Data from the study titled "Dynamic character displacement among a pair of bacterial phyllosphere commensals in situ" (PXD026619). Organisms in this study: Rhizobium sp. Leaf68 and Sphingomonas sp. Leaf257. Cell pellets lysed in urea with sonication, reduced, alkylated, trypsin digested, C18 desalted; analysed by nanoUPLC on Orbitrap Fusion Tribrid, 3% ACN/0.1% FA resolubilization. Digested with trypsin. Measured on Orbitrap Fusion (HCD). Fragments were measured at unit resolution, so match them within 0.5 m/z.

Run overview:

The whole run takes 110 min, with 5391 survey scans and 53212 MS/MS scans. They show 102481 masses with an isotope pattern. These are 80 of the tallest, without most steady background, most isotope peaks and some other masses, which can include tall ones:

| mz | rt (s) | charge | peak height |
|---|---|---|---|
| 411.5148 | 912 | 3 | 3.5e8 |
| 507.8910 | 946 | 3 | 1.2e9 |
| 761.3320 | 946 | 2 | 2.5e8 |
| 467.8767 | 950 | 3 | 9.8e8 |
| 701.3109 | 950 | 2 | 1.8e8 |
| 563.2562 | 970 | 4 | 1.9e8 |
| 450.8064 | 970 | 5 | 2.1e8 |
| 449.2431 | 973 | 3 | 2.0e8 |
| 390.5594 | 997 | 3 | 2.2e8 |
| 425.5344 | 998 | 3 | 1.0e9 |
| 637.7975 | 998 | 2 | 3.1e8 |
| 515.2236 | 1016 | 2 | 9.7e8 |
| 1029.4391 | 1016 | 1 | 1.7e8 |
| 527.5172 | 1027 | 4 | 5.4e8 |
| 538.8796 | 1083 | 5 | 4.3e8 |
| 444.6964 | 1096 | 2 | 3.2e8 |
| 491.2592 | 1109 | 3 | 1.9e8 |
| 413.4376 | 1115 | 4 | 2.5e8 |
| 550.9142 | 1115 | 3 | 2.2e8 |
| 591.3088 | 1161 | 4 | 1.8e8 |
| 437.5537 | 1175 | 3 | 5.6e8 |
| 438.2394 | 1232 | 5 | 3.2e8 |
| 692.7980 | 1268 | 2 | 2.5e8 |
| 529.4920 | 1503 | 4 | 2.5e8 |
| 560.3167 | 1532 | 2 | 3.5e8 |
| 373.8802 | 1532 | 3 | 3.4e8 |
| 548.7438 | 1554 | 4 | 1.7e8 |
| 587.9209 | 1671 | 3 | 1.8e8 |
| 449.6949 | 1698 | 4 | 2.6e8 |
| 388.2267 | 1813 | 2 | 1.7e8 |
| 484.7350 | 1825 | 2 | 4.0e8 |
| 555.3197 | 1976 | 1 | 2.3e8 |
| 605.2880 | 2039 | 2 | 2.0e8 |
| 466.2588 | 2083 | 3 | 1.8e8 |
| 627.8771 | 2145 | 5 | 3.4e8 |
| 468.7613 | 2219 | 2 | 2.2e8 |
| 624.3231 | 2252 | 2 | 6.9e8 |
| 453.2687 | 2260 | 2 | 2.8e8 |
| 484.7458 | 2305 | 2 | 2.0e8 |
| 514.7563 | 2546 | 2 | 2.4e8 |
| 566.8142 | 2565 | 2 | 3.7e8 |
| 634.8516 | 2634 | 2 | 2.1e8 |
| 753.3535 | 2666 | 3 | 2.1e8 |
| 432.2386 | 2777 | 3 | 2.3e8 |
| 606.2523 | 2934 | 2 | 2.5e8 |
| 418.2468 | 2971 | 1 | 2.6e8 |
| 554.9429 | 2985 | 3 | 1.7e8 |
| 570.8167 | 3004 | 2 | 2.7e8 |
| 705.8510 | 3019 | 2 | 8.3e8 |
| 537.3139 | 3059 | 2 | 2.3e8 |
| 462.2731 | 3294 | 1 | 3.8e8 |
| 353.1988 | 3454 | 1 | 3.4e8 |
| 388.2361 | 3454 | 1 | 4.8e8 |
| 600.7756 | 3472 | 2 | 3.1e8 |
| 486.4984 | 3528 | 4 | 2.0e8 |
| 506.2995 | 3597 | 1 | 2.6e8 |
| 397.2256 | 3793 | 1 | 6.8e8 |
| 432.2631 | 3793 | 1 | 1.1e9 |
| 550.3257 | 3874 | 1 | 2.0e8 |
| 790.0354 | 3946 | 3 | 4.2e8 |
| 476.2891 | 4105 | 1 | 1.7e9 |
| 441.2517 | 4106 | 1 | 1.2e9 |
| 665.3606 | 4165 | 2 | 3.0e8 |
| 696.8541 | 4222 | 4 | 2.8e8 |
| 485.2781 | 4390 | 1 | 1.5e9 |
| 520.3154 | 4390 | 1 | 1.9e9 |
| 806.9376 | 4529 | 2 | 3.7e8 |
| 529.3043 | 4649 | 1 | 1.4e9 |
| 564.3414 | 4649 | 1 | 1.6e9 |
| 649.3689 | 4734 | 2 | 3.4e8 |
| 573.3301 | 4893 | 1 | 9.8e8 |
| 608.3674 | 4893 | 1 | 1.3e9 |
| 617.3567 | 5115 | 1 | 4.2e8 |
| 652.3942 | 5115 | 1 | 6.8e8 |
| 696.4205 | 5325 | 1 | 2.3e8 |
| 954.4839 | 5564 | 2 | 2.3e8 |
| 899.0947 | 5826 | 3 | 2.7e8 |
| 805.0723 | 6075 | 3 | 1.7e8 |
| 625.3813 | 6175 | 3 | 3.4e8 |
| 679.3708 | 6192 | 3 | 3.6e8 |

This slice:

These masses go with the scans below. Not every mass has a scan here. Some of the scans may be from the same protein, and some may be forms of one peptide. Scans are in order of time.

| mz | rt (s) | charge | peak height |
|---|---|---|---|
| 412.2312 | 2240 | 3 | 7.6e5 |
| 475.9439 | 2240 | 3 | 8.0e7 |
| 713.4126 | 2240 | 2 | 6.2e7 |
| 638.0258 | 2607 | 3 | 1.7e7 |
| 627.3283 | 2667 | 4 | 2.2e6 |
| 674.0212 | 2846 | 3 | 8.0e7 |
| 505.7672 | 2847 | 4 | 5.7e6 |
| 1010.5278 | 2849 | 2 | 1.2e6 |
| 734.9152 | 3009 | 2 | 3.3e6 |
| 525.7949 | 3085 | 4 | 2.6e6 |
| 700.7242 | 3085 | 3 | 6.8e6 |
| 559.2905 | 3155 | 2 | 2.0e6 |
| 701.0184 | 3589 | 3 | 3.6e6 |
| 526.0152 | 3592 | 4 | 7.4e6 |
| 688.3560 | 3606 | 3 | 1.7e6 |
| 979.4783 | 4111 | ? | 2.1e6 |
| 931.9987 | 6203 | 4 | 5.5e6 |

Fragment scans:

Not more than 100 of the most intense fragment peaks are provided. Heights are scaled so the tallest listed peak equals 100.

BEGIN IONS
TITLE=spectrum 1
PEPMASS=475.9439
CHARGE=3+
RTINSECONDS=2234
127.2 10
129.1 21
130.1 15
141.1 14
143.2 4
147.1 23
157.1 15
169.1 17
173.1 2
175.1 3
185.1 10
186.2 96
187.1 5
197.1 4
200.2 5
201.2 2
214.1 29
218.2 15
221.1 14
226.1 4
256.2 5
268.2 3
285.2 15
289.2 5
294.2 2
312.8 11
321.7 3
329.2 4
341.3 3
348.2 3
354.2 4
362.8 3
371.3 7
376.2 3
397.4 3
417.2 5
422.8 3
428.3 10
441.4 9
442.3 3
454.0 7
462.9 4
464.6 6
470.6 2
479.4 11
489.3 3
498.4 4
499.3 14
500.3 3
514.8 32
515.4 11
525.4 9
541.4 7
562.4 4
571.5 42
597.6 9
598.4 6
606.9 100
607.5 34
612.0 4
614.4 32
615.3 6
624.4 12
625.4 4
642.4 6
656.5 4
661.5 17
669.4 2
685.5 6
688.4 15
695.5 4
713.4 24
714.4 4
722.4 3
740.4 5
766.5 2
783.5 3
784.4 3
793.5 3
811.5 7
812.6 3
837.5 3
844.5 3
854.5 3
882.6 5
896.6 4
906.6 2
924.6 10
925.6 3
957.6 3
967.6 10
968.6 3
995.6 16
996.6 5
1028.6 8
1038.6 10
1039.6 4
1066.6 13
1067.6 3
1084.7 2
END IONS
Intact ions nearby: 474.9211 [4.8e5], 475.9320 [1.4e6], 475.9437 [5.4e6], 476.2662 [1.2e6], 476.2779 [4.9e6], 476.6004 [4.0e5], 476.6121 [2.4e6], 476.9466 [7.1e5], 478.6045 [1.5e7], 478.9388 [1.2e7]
Putative IDs:
1. NVAIALRPGSASAAK, 99%
Protein: Ketol-acid reductoisomerase (ilvC, A0ABU5LRT0, Sphingomonas sanguinis)
Interpreted peaks:
129.1: y1-H2O
147.1: y1
186.2: a2
197.1: b2-NH3
214.1: b2
218.2: y2
285.2: b3
289.2: y3
376.2: y4
422.8: y9++
479.4: y10++
514.8: y11++
571.5: y12++
606.9: y13++
656.5: y14++
688.4: y8
844.5: y9
957.6: y10
1028.6: y11

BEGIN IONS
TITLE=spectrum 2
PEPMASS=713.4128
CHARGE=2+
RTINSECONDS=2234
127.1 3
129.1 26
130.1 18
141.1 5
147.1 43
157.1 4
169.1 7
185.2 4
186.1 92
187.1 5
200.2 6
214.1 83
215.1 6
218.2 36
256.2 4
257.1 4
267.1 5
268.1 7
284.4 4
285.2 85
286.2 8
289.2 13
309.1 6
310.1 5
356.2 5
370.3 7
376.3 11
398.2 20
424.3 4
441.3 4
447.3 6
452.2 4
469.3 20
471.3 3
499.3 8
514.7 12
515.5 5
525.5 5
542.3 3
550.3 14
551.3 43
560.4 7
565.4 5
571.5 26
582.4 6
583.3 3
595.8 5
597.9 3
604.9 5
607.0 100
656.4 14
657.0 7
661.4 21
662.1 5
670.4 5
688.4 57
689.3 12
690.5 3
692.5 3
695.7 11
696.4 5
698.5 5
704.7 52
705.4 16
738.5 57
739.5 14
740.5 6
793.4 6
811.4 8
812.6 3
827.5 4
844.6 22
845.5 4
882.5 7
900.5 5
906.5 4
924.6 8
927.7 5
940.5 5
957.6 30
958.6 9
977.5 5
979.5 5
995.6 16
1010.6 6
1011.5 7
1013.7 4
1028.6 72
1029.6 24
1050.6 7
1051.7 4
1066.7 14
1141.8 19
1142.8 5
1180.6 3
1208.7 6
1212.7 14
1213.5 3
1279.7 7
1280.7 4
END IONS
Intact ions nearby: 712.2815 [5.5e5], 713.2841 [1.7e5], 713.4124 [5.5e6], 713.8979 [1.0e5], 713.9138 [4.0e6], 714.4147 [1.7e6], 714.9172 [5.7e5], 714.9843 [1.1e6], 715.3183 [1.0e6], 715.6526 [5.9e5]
The same neutral mass as scan 1, in a different charge state and at about the same time. Shared peaks include scan 1's y8, y9, y10, y11, y11++, y12++, y13++ and y14++.
Putative IDs:
1. NVAIALRPGSASAAK, 99%
Protein: Ketol-acid reductoisomerase (ilvC, A0ABU5LRT0, Sphingomonas sanguinis)
Interpreted peaks:
129.1: y1-H2O
147.1: y1
186.1: a2
200.2: y2-H2O
214.1: b2
218.2: y2
267.1: b3-H2O
268.1: b3-NH3
285.2: b3
289.2: y3
370.3: a4
376.3: y4
398.2: b4
441.3: a5
447.3: y5
452.2: b5-NH3
469.3: b5
514.7: y11++
565.4: b6-NH3
571.5: y12++
582.4: b6
607.0: y13++
656.4: y14++
670.4: y8-H2O
688.4: y8
689.3: y8 M+1
704.7: parent-H2O++
738.5: b7
739.5: b7 M+1
827.5: y9-NH3
844.6: y9
845.5: y9 M+1
940.5: y10-NH3
957.6: y10
958.6: y10 M+1
979.5: b10
1010.6: y11-H2O
1028.6: y11
1029.6: y11 M+1
1050.6: b11
1051.7: b11 M+1
1141.8: y12
1142.8: y12 M+1
1208.7: b13
1212.7: y13
1279.7: b14
1280.7: b14 M+1

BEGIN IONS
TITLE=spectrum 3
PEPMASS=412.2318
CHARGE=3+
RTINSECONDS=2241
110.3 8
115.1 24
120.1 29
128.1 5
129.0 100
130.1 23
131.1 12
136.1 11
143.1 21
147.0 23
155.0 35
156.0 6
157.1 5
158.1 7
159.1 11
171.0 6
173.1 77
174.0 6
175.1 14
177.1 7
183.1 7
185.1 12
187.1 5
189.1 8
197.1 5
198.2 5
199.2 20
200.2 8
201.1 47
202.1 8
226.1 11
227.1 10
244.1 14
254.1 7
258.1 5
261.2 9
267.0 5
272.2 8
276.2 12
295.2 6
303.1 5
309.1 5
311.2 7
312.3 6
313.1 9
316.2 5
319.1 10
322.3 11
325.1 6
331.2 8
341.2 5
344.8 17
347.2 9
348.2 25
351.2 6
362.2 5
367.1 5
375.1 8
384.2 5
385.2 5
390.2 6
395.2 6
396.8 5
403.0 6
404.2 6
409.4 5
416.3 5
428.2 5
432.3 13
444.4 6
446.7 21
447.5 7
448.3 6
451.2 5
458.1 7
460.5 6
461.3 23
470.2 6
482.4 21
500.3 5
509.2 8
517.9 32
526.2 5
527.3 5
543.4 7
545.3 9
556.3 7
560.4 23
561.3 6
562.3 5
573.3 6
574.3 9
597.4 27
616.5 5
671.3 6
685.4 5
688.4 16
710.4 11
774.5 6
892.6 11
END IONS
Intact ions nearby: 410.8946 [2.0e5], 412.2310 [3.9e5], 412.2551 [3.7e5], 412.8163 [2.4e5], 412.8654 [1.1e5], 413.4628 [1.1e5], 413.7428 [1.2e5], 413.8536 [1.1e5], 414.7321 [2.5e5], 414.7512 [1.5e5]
Putative IDs:
1. AEAAGFKVLSNK, 99%
Protein: Ketol-acid reductoisomerase (ilvC, A0ABU5LRT0, Sphingomonas sanguinis)
Interpreted peaks:
120.1: immonium F
129.0: y1-H2O
147.0: y1
173.1: a2
183.1: b2-H2O
201.1: b2
244.1: a3 or y2-NH3
254.1: b3-H2O
261.2: y2
272.2: b3
325.1: b4-H2O
331.2: y3-NH3
344.8: y6++
348.2: y3
446.7: y8++
461.3: y4
482.4: y9++
517.9: y10++
560.4: y5
561.3: y5 M+1
688.4: y6
774.5: b8
892.6: y8

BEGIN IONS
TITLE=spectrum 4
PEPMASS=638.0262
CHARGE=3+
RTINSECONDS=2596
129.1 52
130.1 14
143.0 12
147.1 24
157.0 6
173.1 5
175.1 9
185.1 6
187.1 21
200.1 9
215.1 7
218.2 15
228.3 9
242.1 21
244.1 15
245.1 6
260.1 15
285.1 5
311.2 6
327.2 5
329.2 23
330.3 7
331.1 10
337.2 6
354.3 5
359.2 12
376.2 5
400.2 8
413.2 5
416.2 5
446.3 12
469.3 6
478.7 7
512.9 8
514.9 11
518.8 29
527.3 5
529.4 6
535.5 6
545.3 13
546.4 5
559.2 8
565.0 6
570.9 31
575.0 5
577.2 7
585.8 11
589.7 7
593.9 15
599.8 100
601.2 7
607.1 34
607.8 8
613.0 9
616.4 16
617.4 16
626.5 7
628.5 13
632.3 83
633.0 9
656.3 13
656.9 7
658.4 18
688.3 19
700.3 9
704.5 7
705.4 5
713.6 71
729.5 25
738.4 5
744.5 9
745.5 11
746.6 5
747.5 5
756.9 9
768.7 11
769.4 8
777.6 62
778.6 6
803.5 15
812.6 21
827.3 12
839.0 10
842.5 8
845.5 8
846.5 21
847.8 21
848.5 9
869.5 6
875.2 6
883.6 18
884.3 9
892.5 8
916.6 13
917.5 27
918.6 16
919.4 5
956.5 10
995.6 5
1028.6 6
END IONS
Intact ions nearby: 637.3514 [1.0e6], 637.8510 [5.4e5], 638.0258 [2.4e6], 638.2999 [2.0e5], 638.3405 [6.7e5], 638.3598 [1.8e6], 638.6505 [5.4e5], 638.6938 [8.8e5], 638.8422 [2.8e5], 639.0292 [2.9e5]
Compared with scan 2, the neutral mass is about 486.25 Da heavier. Recurring here: scan 2's y1, y2, y4, y8, y11, y11++, y13++ and y14++. Shifted by that mass: scan 2's b2 to 700.3 (b7 here), b4 to 884.3 (b9 here).
Putative IDs:
1. DSGVKNVAIALRPGSASAAK, 99%
Protein: Ketol-acid reductoisomerase (ilvC, A0ABU5LRT0, Sphingomonas sanguinis)
Interpreted peaks:
129.1: y1-H2O
147.1: y1
175.1: a2
185.1: b2-H2O
200.1: y2-H2O
218.2: y2
242.1: b3-H2O
244.1: b5++
260.1: b3
359.2: b4
376.2: y4
514.9: y11++
570.9: y18+++
599.8: y19+++
601.2: b6
607.1: y13++
613.0: b12++
632.3: parent-H2O+++
656.3: y14++
688.3: y8
700.3: b7
713.6: y15++
777.6: y16++
803.5: b17-H2O++
812.6: b17++
827.3: y17++ or y9-NH3
839.0: b18-H2O++
883.6: b19++
884.3: b9
1028.6: y11

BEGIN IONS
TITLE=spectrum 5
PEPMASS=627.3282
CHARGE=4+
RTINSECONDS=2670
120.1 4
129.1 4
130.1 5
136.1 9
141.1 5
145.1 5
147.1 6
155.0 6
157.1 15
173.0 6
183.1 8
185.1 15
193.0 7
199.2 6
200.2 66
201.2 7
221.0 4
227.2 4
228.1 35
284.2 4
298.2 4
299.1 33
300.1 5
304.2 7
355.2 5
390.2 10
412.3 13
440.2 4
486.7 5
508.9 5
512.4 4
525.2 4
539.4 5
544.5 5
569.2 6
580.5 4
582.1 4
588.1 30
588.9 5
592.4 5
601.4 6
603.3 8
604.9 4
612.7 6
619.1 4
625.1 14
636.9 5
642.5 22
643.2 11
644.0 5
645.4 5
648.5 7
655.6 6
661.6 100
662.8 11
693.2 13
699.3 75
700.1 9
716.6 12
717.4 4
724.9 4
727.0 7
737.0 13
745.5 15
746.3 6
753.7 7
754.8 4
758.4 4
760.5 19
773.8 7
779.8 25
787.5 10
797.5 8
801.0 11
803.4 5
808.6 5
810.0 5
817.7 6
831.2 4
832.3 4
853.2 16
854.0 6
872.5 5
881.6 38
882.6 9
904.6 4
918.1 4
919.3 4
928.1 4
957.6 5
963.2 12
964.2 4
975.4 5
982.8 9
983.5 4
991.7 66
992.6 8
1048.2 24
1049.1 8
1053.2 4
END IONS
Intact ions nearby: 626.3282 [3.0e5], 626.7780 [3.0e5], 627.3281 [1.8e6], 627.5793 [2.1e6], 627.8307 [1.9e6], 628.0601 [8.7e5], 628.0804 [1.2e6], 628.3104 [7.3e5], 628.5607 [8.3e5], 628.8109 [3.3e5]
Putative IDs:
1. NIAILGYGSQGHAHAQNLRDSGVK, 99%
Protein: Ketol-acid reductoisomerase (ilvC, A0ABU5LRT0, Sphingomonas sanguinis)
Interpreted peaks:
129.1: y1-H2O
130.1: y1-NH3
136.1: immonium Y
147.1: y1
200.2: a2
228.1: b2
299.1: b3
390.2: y4
412.3: b4
588.1: y17+++
648.5: y12++
661.6: y19+++ or y6
699.3: y20+++
745.5: b7 or y14++
760.5: y22+++
787.5: b23+++
853.2: y16++
881.6: y17++
963.2: y18++
991.7: y19++
1048.2: y20++

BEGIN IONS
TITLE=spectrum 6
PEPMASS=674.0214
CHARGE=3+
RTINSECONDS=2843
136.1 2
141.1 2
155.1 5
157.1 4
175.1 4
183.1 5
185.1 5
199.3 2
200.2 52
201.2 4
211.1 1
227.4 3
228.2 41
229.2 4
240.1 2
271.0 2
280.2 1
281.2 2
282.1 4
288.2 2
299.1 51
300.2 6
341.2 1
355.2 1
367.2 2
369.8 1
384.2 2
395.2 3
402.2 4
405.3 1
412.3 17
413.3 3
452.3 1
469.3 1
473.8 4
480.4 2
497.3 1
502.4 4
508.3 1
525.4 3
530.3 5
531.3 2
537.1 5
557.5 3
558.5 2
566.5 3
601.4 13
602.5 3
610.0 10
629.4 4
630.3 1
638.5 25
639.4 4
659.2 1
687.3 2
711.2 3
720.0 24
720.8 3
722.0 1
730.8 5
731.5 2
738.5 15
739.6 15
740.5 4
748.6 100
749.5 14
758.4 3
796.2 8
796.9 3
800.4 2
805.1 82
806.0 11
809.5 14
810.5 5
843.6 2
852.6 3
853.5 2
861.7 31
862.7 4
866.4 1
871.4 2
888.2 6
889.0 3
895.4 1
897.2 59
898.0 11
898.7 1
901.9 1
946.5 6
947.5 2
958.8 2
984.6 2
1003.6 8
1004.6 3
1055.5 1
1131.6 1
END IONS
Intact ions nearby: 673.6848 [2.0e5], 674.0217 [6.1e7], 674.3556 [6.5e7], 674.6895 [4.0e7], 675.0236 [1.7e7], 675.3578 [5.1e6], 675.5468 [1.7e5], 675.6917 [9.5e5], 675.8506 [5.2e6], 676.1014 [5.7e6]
Against scan 5, this peptide measures about 486.24 Da lighter. Shared peaks include that scan's b2, b3 and b4. Moved by the same mass, divided by the ion's charge: that scan's y16++ to 610.0 (y11++ here), y17++ to 638.5 (y12++ here), y18++ to 720.0 (y13++ here), y19++ to 748.6 (y14++ here), y20++ to 805.1 (y15++ here).
Putative IDs:
1. NIAILGYGSQGHAHAQNLR, 99%
Protein: Ketol-acid reductoisomerase (ilvC, A0ABU5LRT0, Sphingomonas sanguinis)
Interpreted peaks:
157.1: y1-H2O
175.1: y1
200.2: a2
228.2: b2
281.2: b3-H2O
299.1: b3
402.2: y3
412.3: b4
413.3: b4 M+1
502.4: y9++
525.4: b5
530.3: y4
531.3: y4 M+1
566.5: y10++
601.4: y5
602.5: y5 M+1
610.0: y11++
638.5: y12++
720.0: y13++
738.5: y6
748.6: y14++
805.1: y15++
809.5: y7
810.5: y7 M+1
861.7: y16++
897.2: y17++
946.5: y8
947.5: y8 M+1
1003.6: y9
1004.6: y9 M+1
1131.6: y10

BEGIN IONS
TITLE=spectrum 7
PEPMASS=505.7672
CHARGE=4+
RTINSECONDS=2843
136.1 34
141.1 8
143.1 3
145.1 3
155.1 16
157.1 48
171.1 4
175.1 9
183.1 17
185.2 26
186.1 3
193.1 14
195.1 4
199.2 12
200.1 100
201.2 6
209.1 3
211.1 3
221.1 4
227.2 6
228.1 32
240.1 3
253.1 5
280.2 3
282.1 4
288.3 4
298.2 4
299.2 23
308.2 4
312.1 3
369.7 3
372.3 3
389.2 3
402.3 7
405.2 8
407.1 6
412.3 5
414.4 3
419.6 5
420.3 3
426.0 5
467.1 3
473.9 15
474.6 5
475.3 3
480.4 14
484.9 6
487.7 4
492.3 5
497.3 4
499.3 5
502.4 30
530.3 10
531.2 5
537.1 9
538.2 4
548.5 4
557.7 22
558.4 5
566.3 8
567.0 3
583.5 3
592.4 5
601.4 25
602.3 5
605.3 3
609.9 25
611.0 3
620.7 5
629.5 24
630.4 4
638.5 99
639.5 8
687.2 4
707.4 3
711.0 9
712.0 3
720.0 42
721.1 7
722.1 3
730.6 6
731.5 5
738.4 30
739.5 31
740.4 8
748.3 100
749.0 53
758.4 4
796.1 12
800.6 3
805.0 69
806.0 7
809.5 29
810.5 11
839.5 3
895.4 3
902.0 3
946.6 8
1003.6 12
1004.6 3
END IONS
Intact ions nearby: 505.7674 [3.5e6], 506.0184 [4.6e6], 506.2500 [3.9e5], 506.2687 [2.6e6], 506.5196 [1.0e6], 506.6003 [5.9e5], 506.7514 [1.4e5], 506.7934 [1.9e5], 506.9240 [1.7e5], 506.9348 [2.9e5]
Same neutral mass as scan 6, in a different charge state and at about the same time. Shared peaks include scan 6's y9, y9++, y10++, y11++, y12++, y13++, y14++ and y15++.
Putative IDs:
1. NIAILGYGSQGHAHAQNLR, 99%
Protein: Ketol-acid reductoisomerase (ilvC, A0ABU5LRT0, Sphingomonas sanguinis)
Interpreted peaks:
136.1: immonium Y
157.1: y1-H2O
175.1: y1
200.1: a2
211.1: b2-NH3
228.1: b2
282.1: b3-NH3
288.3: y2
299.2: b3
402.3: y3
405.2: y7++
412.3: b4
480.4: y13+++
502.4: y9++
530.3: y4
566.3: y10++
601.4: y5
602.3: y5 M+1
609.9: y11++
629.5: y12-H2O++
638.5: y12++
720.0: y13++
738.4: y6
739.5: y14-H2O++
748.3: y14++
796.1: y15-H2O++
805.0: y15++
809.5: y7
810.5: y7 M+1
946.6: y8
1003.6: y9
1004.6: y9 M+1

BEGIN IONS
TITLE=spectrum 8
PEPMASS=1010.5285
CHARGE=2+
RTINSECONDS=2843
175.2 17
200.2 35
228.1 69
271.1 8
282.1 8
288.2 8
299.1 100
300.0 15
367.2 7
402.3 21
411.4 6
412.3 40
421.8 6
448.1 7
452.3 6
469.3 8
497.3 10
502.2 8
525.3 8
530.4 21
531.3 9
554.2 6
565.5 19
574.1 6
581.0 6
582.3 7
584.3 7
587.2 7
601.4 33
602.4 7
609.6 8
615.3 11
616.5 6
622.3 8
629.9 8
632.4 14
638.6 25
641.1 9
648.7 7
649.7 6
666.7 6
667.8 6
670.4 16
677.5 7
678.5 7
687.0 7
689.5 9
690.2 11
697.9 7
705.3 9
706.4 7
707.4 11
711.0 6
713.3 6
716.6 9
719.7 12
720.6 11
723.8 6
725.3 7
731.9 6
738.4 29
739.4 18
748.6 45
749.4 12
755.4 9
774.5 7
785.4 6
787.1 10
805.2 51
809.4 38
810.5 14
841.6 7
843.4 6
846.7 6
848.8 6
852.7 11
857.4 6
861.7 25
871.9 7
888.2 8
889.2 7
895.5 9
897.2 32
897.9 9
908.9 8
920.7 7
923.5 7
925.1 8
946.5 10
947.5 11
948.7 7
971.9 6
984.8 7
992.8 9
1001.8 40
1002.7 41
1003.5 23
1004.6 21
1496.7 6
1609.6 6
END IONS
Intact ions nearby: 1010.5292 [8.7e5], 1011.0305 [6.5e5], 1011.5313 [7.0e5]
Same neutral mass as scan 6, at another charge and at about the same time. Recurring here: that scan's y8, y9, y9++, y12++, y14++, y15++, y16++ and y17++.
Putative IDs:
1. NIAILGYGSQGHAHAQNLR, 99%
Protein: Ketol-acid reductoisomerase (ilvC, A0ABU5LRT0, Sphingomonas sanguinis)
Interpreted peaks:
175.2: y1
200.2: a2
228.1: b2
271.1: a3 or y2-NH3
282.1: b3-NH3
288.2: y2
299.1: b3
402.3: y3
412.3: b4
497.3: a5
502.2: y9++
525.3: b5
530.4: y4
531.3: y4 M+1
565.5: b6-NH3
582.3: b6
584.3: y5-NH3
601.4: y5
602.4: y5 M+1
638.6: y12++
738.4: y6
739.4: y6 M+1
748.6: y14++
774.5: a8
785.4: b8-NH3
805.2: y15++
809.4: y7
810.5: y7 M+1
852.7: y16-H2O++
861.7: y16++
897.2: y17++
946.5: y8
1001.8: parent-H2O++
1003.5: y9

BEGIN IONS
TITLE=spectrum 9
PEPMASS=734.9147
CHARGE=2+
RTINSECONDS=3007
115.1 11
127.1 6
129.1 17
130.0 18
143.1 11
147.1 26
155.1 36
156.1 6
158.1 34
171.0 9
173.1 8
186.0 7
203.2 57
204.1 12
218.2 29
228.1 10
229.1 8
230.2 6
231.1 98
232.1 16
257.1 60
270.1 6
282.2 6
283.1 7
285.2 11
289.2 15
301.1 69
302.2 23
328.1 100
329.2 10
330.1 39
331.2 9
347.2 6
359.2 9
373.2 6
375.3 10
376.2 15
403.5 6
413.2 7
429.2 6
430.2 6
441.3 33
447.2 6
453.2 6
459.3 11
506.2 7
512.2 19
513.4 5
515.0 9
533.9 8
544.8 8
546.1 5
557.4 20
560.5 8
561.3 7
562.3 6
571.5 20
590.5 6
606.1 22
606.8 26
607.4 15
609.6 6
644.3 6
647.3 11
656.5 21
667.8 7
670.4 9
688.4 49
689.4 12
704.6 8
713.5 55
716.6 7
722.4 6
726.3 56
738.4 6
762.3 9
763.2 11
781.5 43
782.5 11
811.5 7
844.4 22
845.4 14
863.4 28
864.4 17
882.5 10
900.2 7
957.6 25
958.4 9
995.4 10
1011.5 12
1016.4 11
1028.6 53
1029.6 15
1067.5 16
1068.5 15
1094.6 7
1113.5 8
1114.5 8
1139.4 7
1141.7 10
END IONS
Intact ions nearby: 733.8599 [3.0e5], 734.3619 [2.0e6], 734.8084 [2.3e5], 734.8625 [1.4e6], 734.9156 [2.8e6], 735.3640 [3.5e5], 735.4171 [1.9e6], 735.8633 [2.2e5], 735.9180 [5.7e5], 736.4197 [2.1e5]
Compared with scan 2, the neutral mass is about 43.00 Da heavier. Shared peaks include that scan's y8, y9, y10, y11, y11++, y12, y12++ and y14++. Shifted by that mass: that scan's b2 to 257.1, b3 to 328.1, b4 to 441.3, b5 to 512.2, b7 to 781.5.
Putative IDs:
1. (carb)-NVAIALRPGSASAAK, 90%
Protein: Ketol-acid reductoisomerase (ilvC, A0ABU5LRT0, Sphingomonas sanguinis)
Interpreted peaks:
129.1: y1-H2O
130.0: a1
147.1: y1
158.1: b1
218.2: y2
257.1: b2
289.2: y3
328.1: b3
359.2: y4-NH3
376.2: y4
413.2: a4
429.2: y5-H2O
430.2: y5-NH3
441.3: b4
447.2: y5
512.2: b5
513.4: b5 M+1
515.0: y11++
571.5: y12++
607.4: b6-H2O
656.5: y14++
688.4: y8
689.4: y8 M+1
726.3: parent-H2O++
781.5: b7
782.5: b7 M+1
844.4: y9
845.4: y9 M+1
957.6: y10
958.4: y10 M+1
1028.6: y11
1029.6: y11 M+1
1141.7: y12

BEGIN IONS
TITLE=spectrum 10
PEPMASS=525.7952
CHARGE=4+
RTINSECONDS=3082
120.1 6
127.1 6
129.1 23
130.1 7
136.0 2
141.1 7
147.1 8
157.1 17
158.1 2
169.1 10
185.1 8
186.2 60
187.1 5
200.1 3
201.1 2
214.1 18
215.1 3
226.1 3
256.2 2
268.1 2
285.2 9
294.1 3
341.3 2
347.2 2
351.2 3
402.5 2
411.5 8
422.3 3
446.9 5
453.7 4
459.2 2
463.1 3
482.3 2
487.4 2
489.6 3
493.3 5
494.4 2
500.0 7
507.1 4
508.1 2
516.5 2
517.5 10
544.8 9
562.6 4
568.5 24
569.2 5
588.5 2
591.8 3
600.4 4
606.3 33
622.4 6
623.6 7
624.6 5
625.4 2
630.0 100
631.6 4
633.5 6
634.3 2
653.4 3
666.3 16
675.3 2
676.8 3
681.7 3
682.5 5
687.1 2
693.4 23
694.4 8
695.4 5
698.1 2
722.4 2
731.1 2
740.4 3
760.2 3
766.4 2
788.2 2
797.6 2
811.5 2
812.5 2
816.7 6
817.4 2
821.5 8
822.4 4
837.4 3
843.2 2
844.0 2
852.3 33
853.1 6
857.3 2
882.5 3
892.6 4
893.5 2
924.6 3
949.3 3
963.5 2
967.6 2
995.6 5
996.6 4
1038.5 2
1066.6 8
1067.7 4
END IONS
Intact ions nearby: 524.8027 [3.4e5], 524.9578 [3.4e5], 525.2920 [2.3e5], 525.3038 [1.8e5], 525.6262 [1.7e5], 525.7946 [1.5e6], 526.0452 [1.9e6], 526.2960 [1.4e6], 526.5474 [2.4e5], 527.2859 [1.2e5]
Against scan 2, the neutral mass is about 674.34 Da heavier. The peaks in common include that scan's b2, b3 and y1. Moved by the same mass, divided by the ion's charge: that scan's y3 to 963.5 (y10 here), y11++ to 852.3 (y18++ here).
Putative IDs:
1. NVAIALRPGSASAAKAEAAGFK, 99%
Protein: Ketol-acid reductoisomerase (ilvC, A0ABU5LRT0, Sphingomonas sanguinis)
Interpreted peaks:
120.1: immonium F
129.1: y1-H2O
147.1: y1
186.2: a2
214.1: b2
268.1: b3-NH3
285.2: b3
294.1: y2
351.2: y3
422.3: y4
493.3: y5
494.4: y5 M+1
544.8: y17+++
568.5: y18+++
606.3: y19+++
622.4: y6
630.0: y20+++
633.5: y14++
693.4: y7
694.4: y7 M+1
821.5: y8
822.4: y8 M+1
852.3: y18++
963.5: y10

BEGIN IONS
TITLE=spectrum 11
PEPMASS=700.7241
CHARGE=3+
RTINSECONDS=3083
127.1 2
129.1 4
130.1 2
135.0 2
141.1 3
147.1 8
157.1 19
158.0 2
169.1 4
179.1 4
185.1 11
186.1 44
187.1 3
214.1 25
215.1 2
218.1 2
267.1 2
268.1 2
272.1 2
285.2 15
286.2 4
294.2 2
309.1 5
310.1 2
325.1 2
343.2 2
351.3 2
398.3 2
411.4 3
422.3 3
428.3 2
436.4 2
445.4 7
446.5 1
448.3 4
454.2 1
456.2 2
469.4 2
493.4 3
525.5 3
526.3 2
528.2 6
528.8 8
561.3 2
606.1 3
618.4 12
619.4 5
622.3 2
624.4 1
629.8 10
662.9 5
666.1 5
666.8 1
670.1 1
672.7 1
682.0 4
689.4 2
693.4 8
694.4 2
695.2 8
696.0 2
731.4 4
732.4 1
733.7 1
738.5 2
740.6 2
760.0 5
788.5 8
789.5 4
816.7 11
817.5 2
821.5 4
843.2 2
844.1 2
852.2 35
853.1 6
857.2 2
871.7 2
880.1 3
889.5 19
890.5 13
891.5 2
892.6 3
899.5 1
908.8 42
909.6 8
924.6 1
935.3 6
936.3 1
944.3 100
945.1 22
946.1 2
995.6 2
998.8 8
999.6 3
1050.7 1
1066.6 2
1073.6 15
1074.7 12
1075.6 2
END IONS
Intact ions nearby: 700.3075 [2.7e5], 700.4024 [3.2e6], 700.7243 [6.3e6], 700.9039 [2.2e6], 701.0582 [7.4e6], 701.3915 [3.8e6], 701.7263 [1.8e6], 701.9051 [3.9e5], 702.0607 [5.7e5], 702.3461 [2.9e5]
Same neutral mass as scan 10, in a different charge state and at about the same time. Shared peaks include scan 10's y3, y4, y5, y6, y7, y8, y18++ and y20+++.
Putative IDs:
1. NVAIALRPGSASAAKAEAAGFK, 99%
Protein: Ketol-acid reductoisomerase (ilvC, A0ABU5LRT0, Sphingomonas sanguinis)
Interpreted peaks:
129.1: y1-H2O
147.1: y1
186.1: a2
214.1: b2
285.2: b3
351.3: y3
398.3: b4
422.3: y4
493.4: y5
622.3: y6
629.8: y20+++
682.0: y15++
693.4: y7
694.4: y7 M+1
738.5: b7
760.0: y16++
816.7: y17++
821.5: y8
852.2: y18++
908.8: y19++
944.3: y20++

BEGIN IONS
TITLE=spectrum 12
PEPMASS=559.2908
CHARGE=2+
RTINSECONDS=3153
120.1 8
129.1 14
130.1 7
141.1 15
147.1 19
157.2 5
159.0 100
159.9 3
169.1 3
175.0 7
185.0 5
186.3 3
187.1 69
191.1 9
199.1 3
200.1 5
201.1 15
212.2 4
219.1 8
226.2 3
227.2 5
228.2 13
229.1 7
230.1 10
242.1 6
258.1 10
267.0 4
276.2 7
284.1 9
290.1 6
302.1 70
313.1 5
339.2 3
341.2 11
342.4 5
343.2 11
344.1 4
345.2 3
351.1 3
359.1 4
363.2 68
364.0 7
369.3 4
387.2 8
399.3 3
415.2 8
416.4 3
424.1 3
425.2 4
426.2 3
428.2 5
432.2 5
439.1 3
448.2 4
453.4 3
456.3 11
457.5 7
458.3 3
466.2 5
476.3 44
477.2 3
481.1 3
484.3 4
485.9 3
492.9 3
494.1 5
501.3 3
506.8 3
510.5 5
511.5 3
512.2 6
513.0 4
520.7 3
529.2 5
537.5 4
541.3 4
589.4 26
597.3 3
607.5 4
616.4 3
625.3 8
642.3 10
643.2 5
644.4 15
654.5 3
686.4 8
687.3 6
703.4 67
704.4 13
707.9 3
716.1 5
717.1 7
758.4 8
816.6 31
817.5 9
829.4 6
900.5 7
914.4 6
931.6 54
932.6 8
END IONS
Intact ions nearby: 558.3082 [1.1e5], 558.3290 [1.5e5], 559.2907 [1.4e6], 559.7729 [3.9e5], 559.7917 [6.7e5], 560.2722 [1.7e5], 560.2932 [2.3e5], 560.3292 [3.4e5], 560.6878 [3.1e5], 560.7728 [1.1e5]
Putative IDs:
1. DADLNLISEK, 98%
Protein: Ketol-acid reductoisomerase (ilvC, A0ABU5LRT0, Sphingomonas sanguinis)
Interpreted peaks:
129.1: y1-H2O
147.1: y1
159.0: a2
169.1: b2-H2O
187.1: b2
258.1: y2-H2O
276.2: y2
284.1: b3-H2O
302.1: b3
343.2: y6-H2O++
363.2: y3
364.0: y3 M+1
387.2: a4
415.2: b4
476.3: y4
477.2: y4 M+1
529.2: b5
589.4: y5
625.3: b6-NH3
642.3: b6
643.2: b6 M+1
686.4: y6-NH3
703.4: y6
704.4: y6 M+1
816.6: y7
817.5: y7 M+1
931.6: y8
932.6: y8 M+1

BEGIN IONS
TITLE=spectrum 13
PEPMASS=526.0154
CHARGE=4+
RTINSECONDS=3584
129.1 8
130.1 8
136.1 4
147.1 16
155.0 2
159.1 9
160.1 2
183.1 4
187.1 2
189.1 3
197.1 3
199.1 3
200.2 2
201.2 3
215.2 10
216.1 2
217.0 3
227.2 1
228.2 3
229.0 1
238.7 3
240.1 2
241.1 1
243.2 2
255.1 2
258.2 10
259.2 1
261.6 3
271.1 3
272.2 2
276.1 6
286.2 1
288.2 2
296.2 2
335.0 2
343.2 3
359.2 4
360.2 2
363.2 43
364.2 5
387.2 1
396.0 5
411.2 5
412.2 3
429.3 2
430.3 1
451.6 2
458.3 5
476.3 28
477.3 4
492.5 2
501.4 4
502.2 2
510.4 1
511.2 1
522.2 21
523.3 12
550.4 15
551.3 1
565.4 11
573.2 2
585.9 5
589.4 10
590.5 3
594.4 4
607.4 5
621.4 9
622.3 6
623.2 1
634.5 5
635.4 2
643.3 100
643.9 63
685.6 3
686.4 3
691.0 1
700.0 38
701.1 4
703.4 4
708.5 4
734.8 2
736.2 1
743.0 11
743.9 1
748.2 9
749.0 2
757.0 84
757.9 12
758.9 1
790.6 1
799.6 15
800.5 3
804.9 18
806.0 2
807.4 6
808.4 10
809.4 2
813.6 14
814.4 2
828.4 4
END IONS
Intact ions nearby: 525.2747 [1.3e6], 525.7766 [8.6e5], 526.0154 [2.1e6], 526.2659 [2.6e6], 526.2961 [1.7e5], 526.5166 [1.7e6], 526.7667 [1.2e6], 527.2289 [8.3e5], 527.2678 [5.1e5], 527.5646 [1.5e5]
Relative to scan 12, the neutral mass is about 983.47 Da heavier. Shared peaks include that scan's y1, y2, y3, y4, y5 and y6.
Putative IDs:
1. MRVYYDRDADLNLISEK, 98%
Protein: Ketol-acid reductoisomerase (ilvC, A0ABU5LRT0, Sphingomonas sanguinis)
Interpreted peaks:
129.1: y1-H2O
136.1: immonium Y
147.1: y1
258.2: y2-H2O
271.1: b2-NH3
276.1: y2
288.2: b2
363.2: y3
364.2: y3 M+1
476.3: y4
477.3: y4 M+1
585.9: b9++
589.4: y5
590.5: y5 M+1
643.3: b10++
700.0: b11++
703.4: y6
757.0: b12++
799.6: y7-NH3
800.5: y7-NH3 M+1
813.6: b13++
828.4: b6

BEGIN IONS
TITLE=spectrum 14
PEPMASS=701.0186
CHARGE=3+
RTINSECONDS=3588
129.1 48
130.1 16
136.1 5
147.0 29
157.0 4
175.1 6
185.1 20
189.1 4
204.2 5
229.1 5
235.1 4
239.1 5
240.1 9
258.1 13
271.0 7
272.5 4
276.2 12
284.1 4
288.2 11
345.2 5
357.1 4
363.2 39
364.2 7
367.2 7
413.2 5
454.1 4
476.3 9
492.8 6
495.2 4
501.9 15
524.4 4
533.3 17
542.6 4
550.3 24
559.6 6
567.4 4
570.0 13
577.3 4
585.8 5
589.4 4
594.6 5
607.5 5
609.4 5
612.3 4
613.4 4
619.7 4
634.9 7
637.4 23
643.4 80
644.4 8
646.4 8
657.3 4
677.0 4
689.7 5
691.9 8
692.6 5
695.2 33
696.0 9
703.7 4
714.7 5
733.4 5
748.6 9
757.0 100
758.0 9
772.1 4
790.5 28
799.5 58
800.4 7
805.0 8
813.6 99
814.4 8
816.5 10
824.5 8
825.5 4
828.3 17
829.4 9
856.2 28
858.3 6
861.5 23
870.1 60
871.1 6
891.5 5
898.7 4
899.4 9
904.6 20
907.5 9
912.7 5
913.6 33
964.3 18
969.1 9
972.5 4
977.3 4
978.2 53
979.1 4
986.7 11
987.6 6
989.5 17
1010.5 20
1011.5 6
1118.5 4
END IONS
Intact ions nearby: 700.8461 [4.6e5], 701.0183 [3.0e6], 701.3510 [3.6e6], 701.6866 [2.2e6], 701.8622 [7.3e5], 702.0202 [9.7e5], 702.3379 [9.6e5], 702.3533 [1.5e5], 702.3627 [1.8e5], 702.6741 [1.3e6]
Same neutral mass as scan 13, at another charge and at about the same time. Shared peaks include that scan's b10++, b12++, b13++, y1, y2, y3, y4 and y5.
Putative IDs:
1. MRVYYDRDADLNLISEK, 99%
Protein: Ketol-acid reductoisomerase (ilvC, A0ABU5LRT0, Sphingomonas sanguinis)
Interpreted peaks:
129.1: y1-H2O
136.1: immonium Y
147.0: y1
258.1: y2-H2O
276.2: y2
288.2: b2
345.2: y3-H2O
363.2: y3
364.2: y3 M+1
476.3: y4
501.9: y9++
533.3: b4-NH3
550.3: b4 or b8++
585.8: b9++
589.4: y5
637.4: y11++
643.4: b10++
757.0: b12++
813.6: b13++
816.5: y7
828.3: b6
829.4: b6 M+1
870.1: b14++
904.6: b15-H2O++
907.5: y15++
913.6: b15++
969.1: b16-H2O++
978.2: b16++

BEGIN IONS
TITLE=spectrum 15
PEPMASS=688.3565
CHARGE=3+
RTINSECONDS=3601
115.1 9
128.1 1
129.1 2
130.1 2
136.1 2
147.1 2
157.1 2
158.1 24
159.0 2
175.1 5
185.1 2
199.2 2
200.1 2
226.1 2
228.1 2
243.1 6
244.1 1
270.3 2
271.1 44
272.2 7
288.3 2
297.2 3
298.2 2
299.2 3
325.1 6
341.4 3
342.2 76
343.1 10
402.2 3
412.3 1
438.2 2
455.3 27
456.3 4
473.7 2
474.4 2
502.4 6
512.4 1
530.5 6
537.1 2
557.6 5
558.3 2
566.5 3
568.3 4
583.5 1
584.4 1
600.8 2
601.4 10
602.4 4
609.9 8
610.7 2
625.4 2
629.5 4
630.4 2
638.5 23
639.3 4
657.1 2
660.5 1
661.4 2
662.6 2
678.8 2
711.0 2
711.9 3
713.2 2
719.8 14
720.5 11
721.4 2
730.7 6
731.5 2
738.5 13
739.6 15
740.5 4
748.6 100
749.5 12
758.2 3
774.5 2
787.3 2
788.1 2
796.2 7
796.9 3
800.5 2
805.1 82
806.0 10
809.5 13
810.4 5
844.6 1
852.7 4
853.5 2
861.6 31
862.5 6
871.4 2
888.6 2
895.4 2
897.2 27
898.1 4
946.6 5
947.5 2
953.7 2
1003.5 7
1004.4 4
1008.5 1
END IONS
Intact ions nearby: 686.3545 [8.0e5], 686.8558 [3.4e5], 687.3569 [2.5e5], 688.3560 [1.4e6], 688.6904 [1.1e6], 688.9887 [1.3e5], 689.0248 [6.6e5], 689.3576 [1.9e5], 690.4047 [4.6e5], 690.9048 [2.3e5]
Relative to scan 8, the neutral mass is about 43.01 Da heavier. Recurring here: that scan's y8, y9, y9++, y12++, y14++, y15++, y16++ and y17++. Shifted by that mass: scan 8's b2 to 271.1, b3 to 342.2, b4 to 455.3, b5 to 568.3, b6 to 625.4.
Putative IDs:
1. (carb)-NIAILGYGSQGHAHAQNLR, 90%
Protein: Ketol-acid reductoisomerase (ilvC, A0ABU5LRT0, Sphingomonas sanguinis)
Interpreted peaks:
157.1: y1-H2O
158.1: b1
175.1: y1
243.1: a2
271.1: b2
342.2: b3
402.2: y3
455.3: b4
456.3: b4 M+1
502.4: y9++
530.5: y4
566.5: y10++
568.3: b5
601.4: y5
602.4: y5 M+1
609.9: y11++
625.4: b6
638.5: y12++
719.8: y13++
738.5: y6
739.6: y14-H2O++
748.6: y14++
805.1: y15++
809.5: y7
810.4: y7 M+1
861.6: y16++
897.2: y17++
946.6: y8
947.5: y8 M+1
1003.5: y9
1004.4: y9 M+1

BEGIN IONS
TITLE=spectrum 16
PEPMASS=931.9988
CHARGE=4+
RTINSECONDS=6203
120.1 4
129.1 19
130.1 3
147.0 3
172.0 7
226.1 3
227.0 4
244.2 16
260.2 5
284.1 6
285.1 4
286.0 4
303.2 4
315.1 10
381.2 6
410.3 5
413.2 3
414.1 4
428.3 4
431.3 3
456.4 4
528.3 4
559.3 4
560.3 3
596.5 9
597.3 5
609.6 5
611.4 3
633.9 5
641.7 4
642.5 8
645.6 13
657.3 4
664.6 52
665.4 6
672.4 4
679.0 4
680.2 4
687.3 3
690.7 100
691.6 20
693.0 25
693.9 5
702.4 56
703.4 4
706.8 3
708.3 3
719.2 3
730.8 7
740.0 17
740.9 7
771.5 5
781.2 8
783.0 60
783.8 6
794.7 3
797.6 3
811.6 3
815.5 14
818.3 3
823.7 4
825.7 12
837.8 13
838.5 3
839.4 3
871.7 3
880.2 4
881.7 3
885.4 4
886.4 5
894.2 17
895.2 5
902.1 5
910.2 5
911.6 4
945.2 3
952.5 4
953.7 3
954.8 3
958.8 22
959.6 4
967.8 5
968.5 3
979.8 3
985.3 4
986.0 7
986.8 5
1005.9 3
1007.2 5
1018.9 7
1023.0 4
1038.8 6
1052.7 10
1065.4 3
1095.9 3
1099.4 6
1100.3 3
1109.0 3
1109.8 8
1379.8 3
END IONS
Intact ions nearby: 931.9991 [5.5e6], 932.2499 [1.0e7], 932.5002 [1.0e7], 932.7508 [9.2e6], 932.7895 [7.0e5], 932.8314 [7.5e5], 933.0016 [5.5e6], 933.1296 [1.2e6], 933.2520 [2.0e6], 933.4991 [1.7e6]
Putative IDs:
1. GNMKPGAALAFAHGLNVHFGLIEPPADIDVIMIAPK, 99%
Protein: Ketol-acid reductoisomerase (ilvC, A0ABU5LRT0, Sphingomonas sanguinis)
Interpreted peaks:
120.1: immonium F
129.1: y1-H2O
147.0: y1
172.0: b2
244.2: y2
303.2: b3
315.1: y3
413.2: b4-H2O
414.1: b4-NH3
428.3: y4
431.3: b4
528.3: b5
559.3: y5
596.5: b18+++
645.6: b19+++
664.6: b20+++
672.4: y6
690.7: y13++
693.0: y19+++
702.4: b21+++
740.0: b22+++
771.5: y7
783.0: b23+++
815.5: b24+++
825.7: b17++
886.4: y8
894.2: b18++
1052.7: b21++
1379.8: y13

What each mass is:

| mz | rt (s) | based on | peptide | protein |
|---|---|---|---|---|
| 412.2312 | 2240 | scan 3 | AEAAGFKVLSNK | ilvC |
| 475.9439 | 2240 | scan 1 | NVAIALRPGSASAAK | ilvC |
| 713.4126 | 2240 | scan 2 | NVAIALRPGSASAAK | ilvC |
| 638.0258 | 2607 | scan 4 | DSGVKNVAIALRPGSASAAK | ilvC |
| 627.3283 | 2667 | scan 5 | NIAILGYGSQGHAHAQNLRDSGVK | ilvC |
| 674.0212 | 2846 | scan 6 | NIAILGYGSQGHAHAQNLR | ilvC |
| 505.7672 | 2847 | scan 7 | NIAILGYGSQGHAHAQNLR | ilvC |
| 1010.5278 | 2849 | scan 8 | NIAILGYGSQGHAHAQNLR | ilvC |
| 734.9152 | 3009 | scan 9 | (carb)-NVAIALRPGSASAAK | ilvC |
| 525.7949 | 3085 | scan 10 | NVAIALRPGSASAAKAEAAGFK | ilvC |
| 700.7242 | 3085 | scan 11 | NVAIALRPGSASAAKAEAAGFK | ilvC |
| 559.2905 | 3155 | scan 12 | DADLNLISEK | ilvC |
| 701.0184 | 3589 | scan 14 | MRVYYDRDADLNLISEK | ilvC |
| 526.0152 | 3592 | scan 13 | MRVYYDRDADLNLISEK | ilvC |
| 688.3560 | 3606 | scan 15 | (carb)-NIAILGYGSQGHAHAQNLR | ilvC |
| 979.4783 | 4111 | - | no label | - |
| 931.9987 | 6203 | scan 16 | GNMKPGAALAFAHGLNVHFGLIEPPADIDVIMIAPK | ilvC |

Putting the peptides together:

- Scans 1, 2, 3, 4, 5, 6, 7, 8, 9, 10, 11, 12, 13, 14, 15 and 16: 9 peptides of Ketol-acid reductoisomerase (ilvC, A0ABU5LRT0, Sphingomonas sanguinis). These scans cover residues 1-68 and 96-131 of its 339 residues.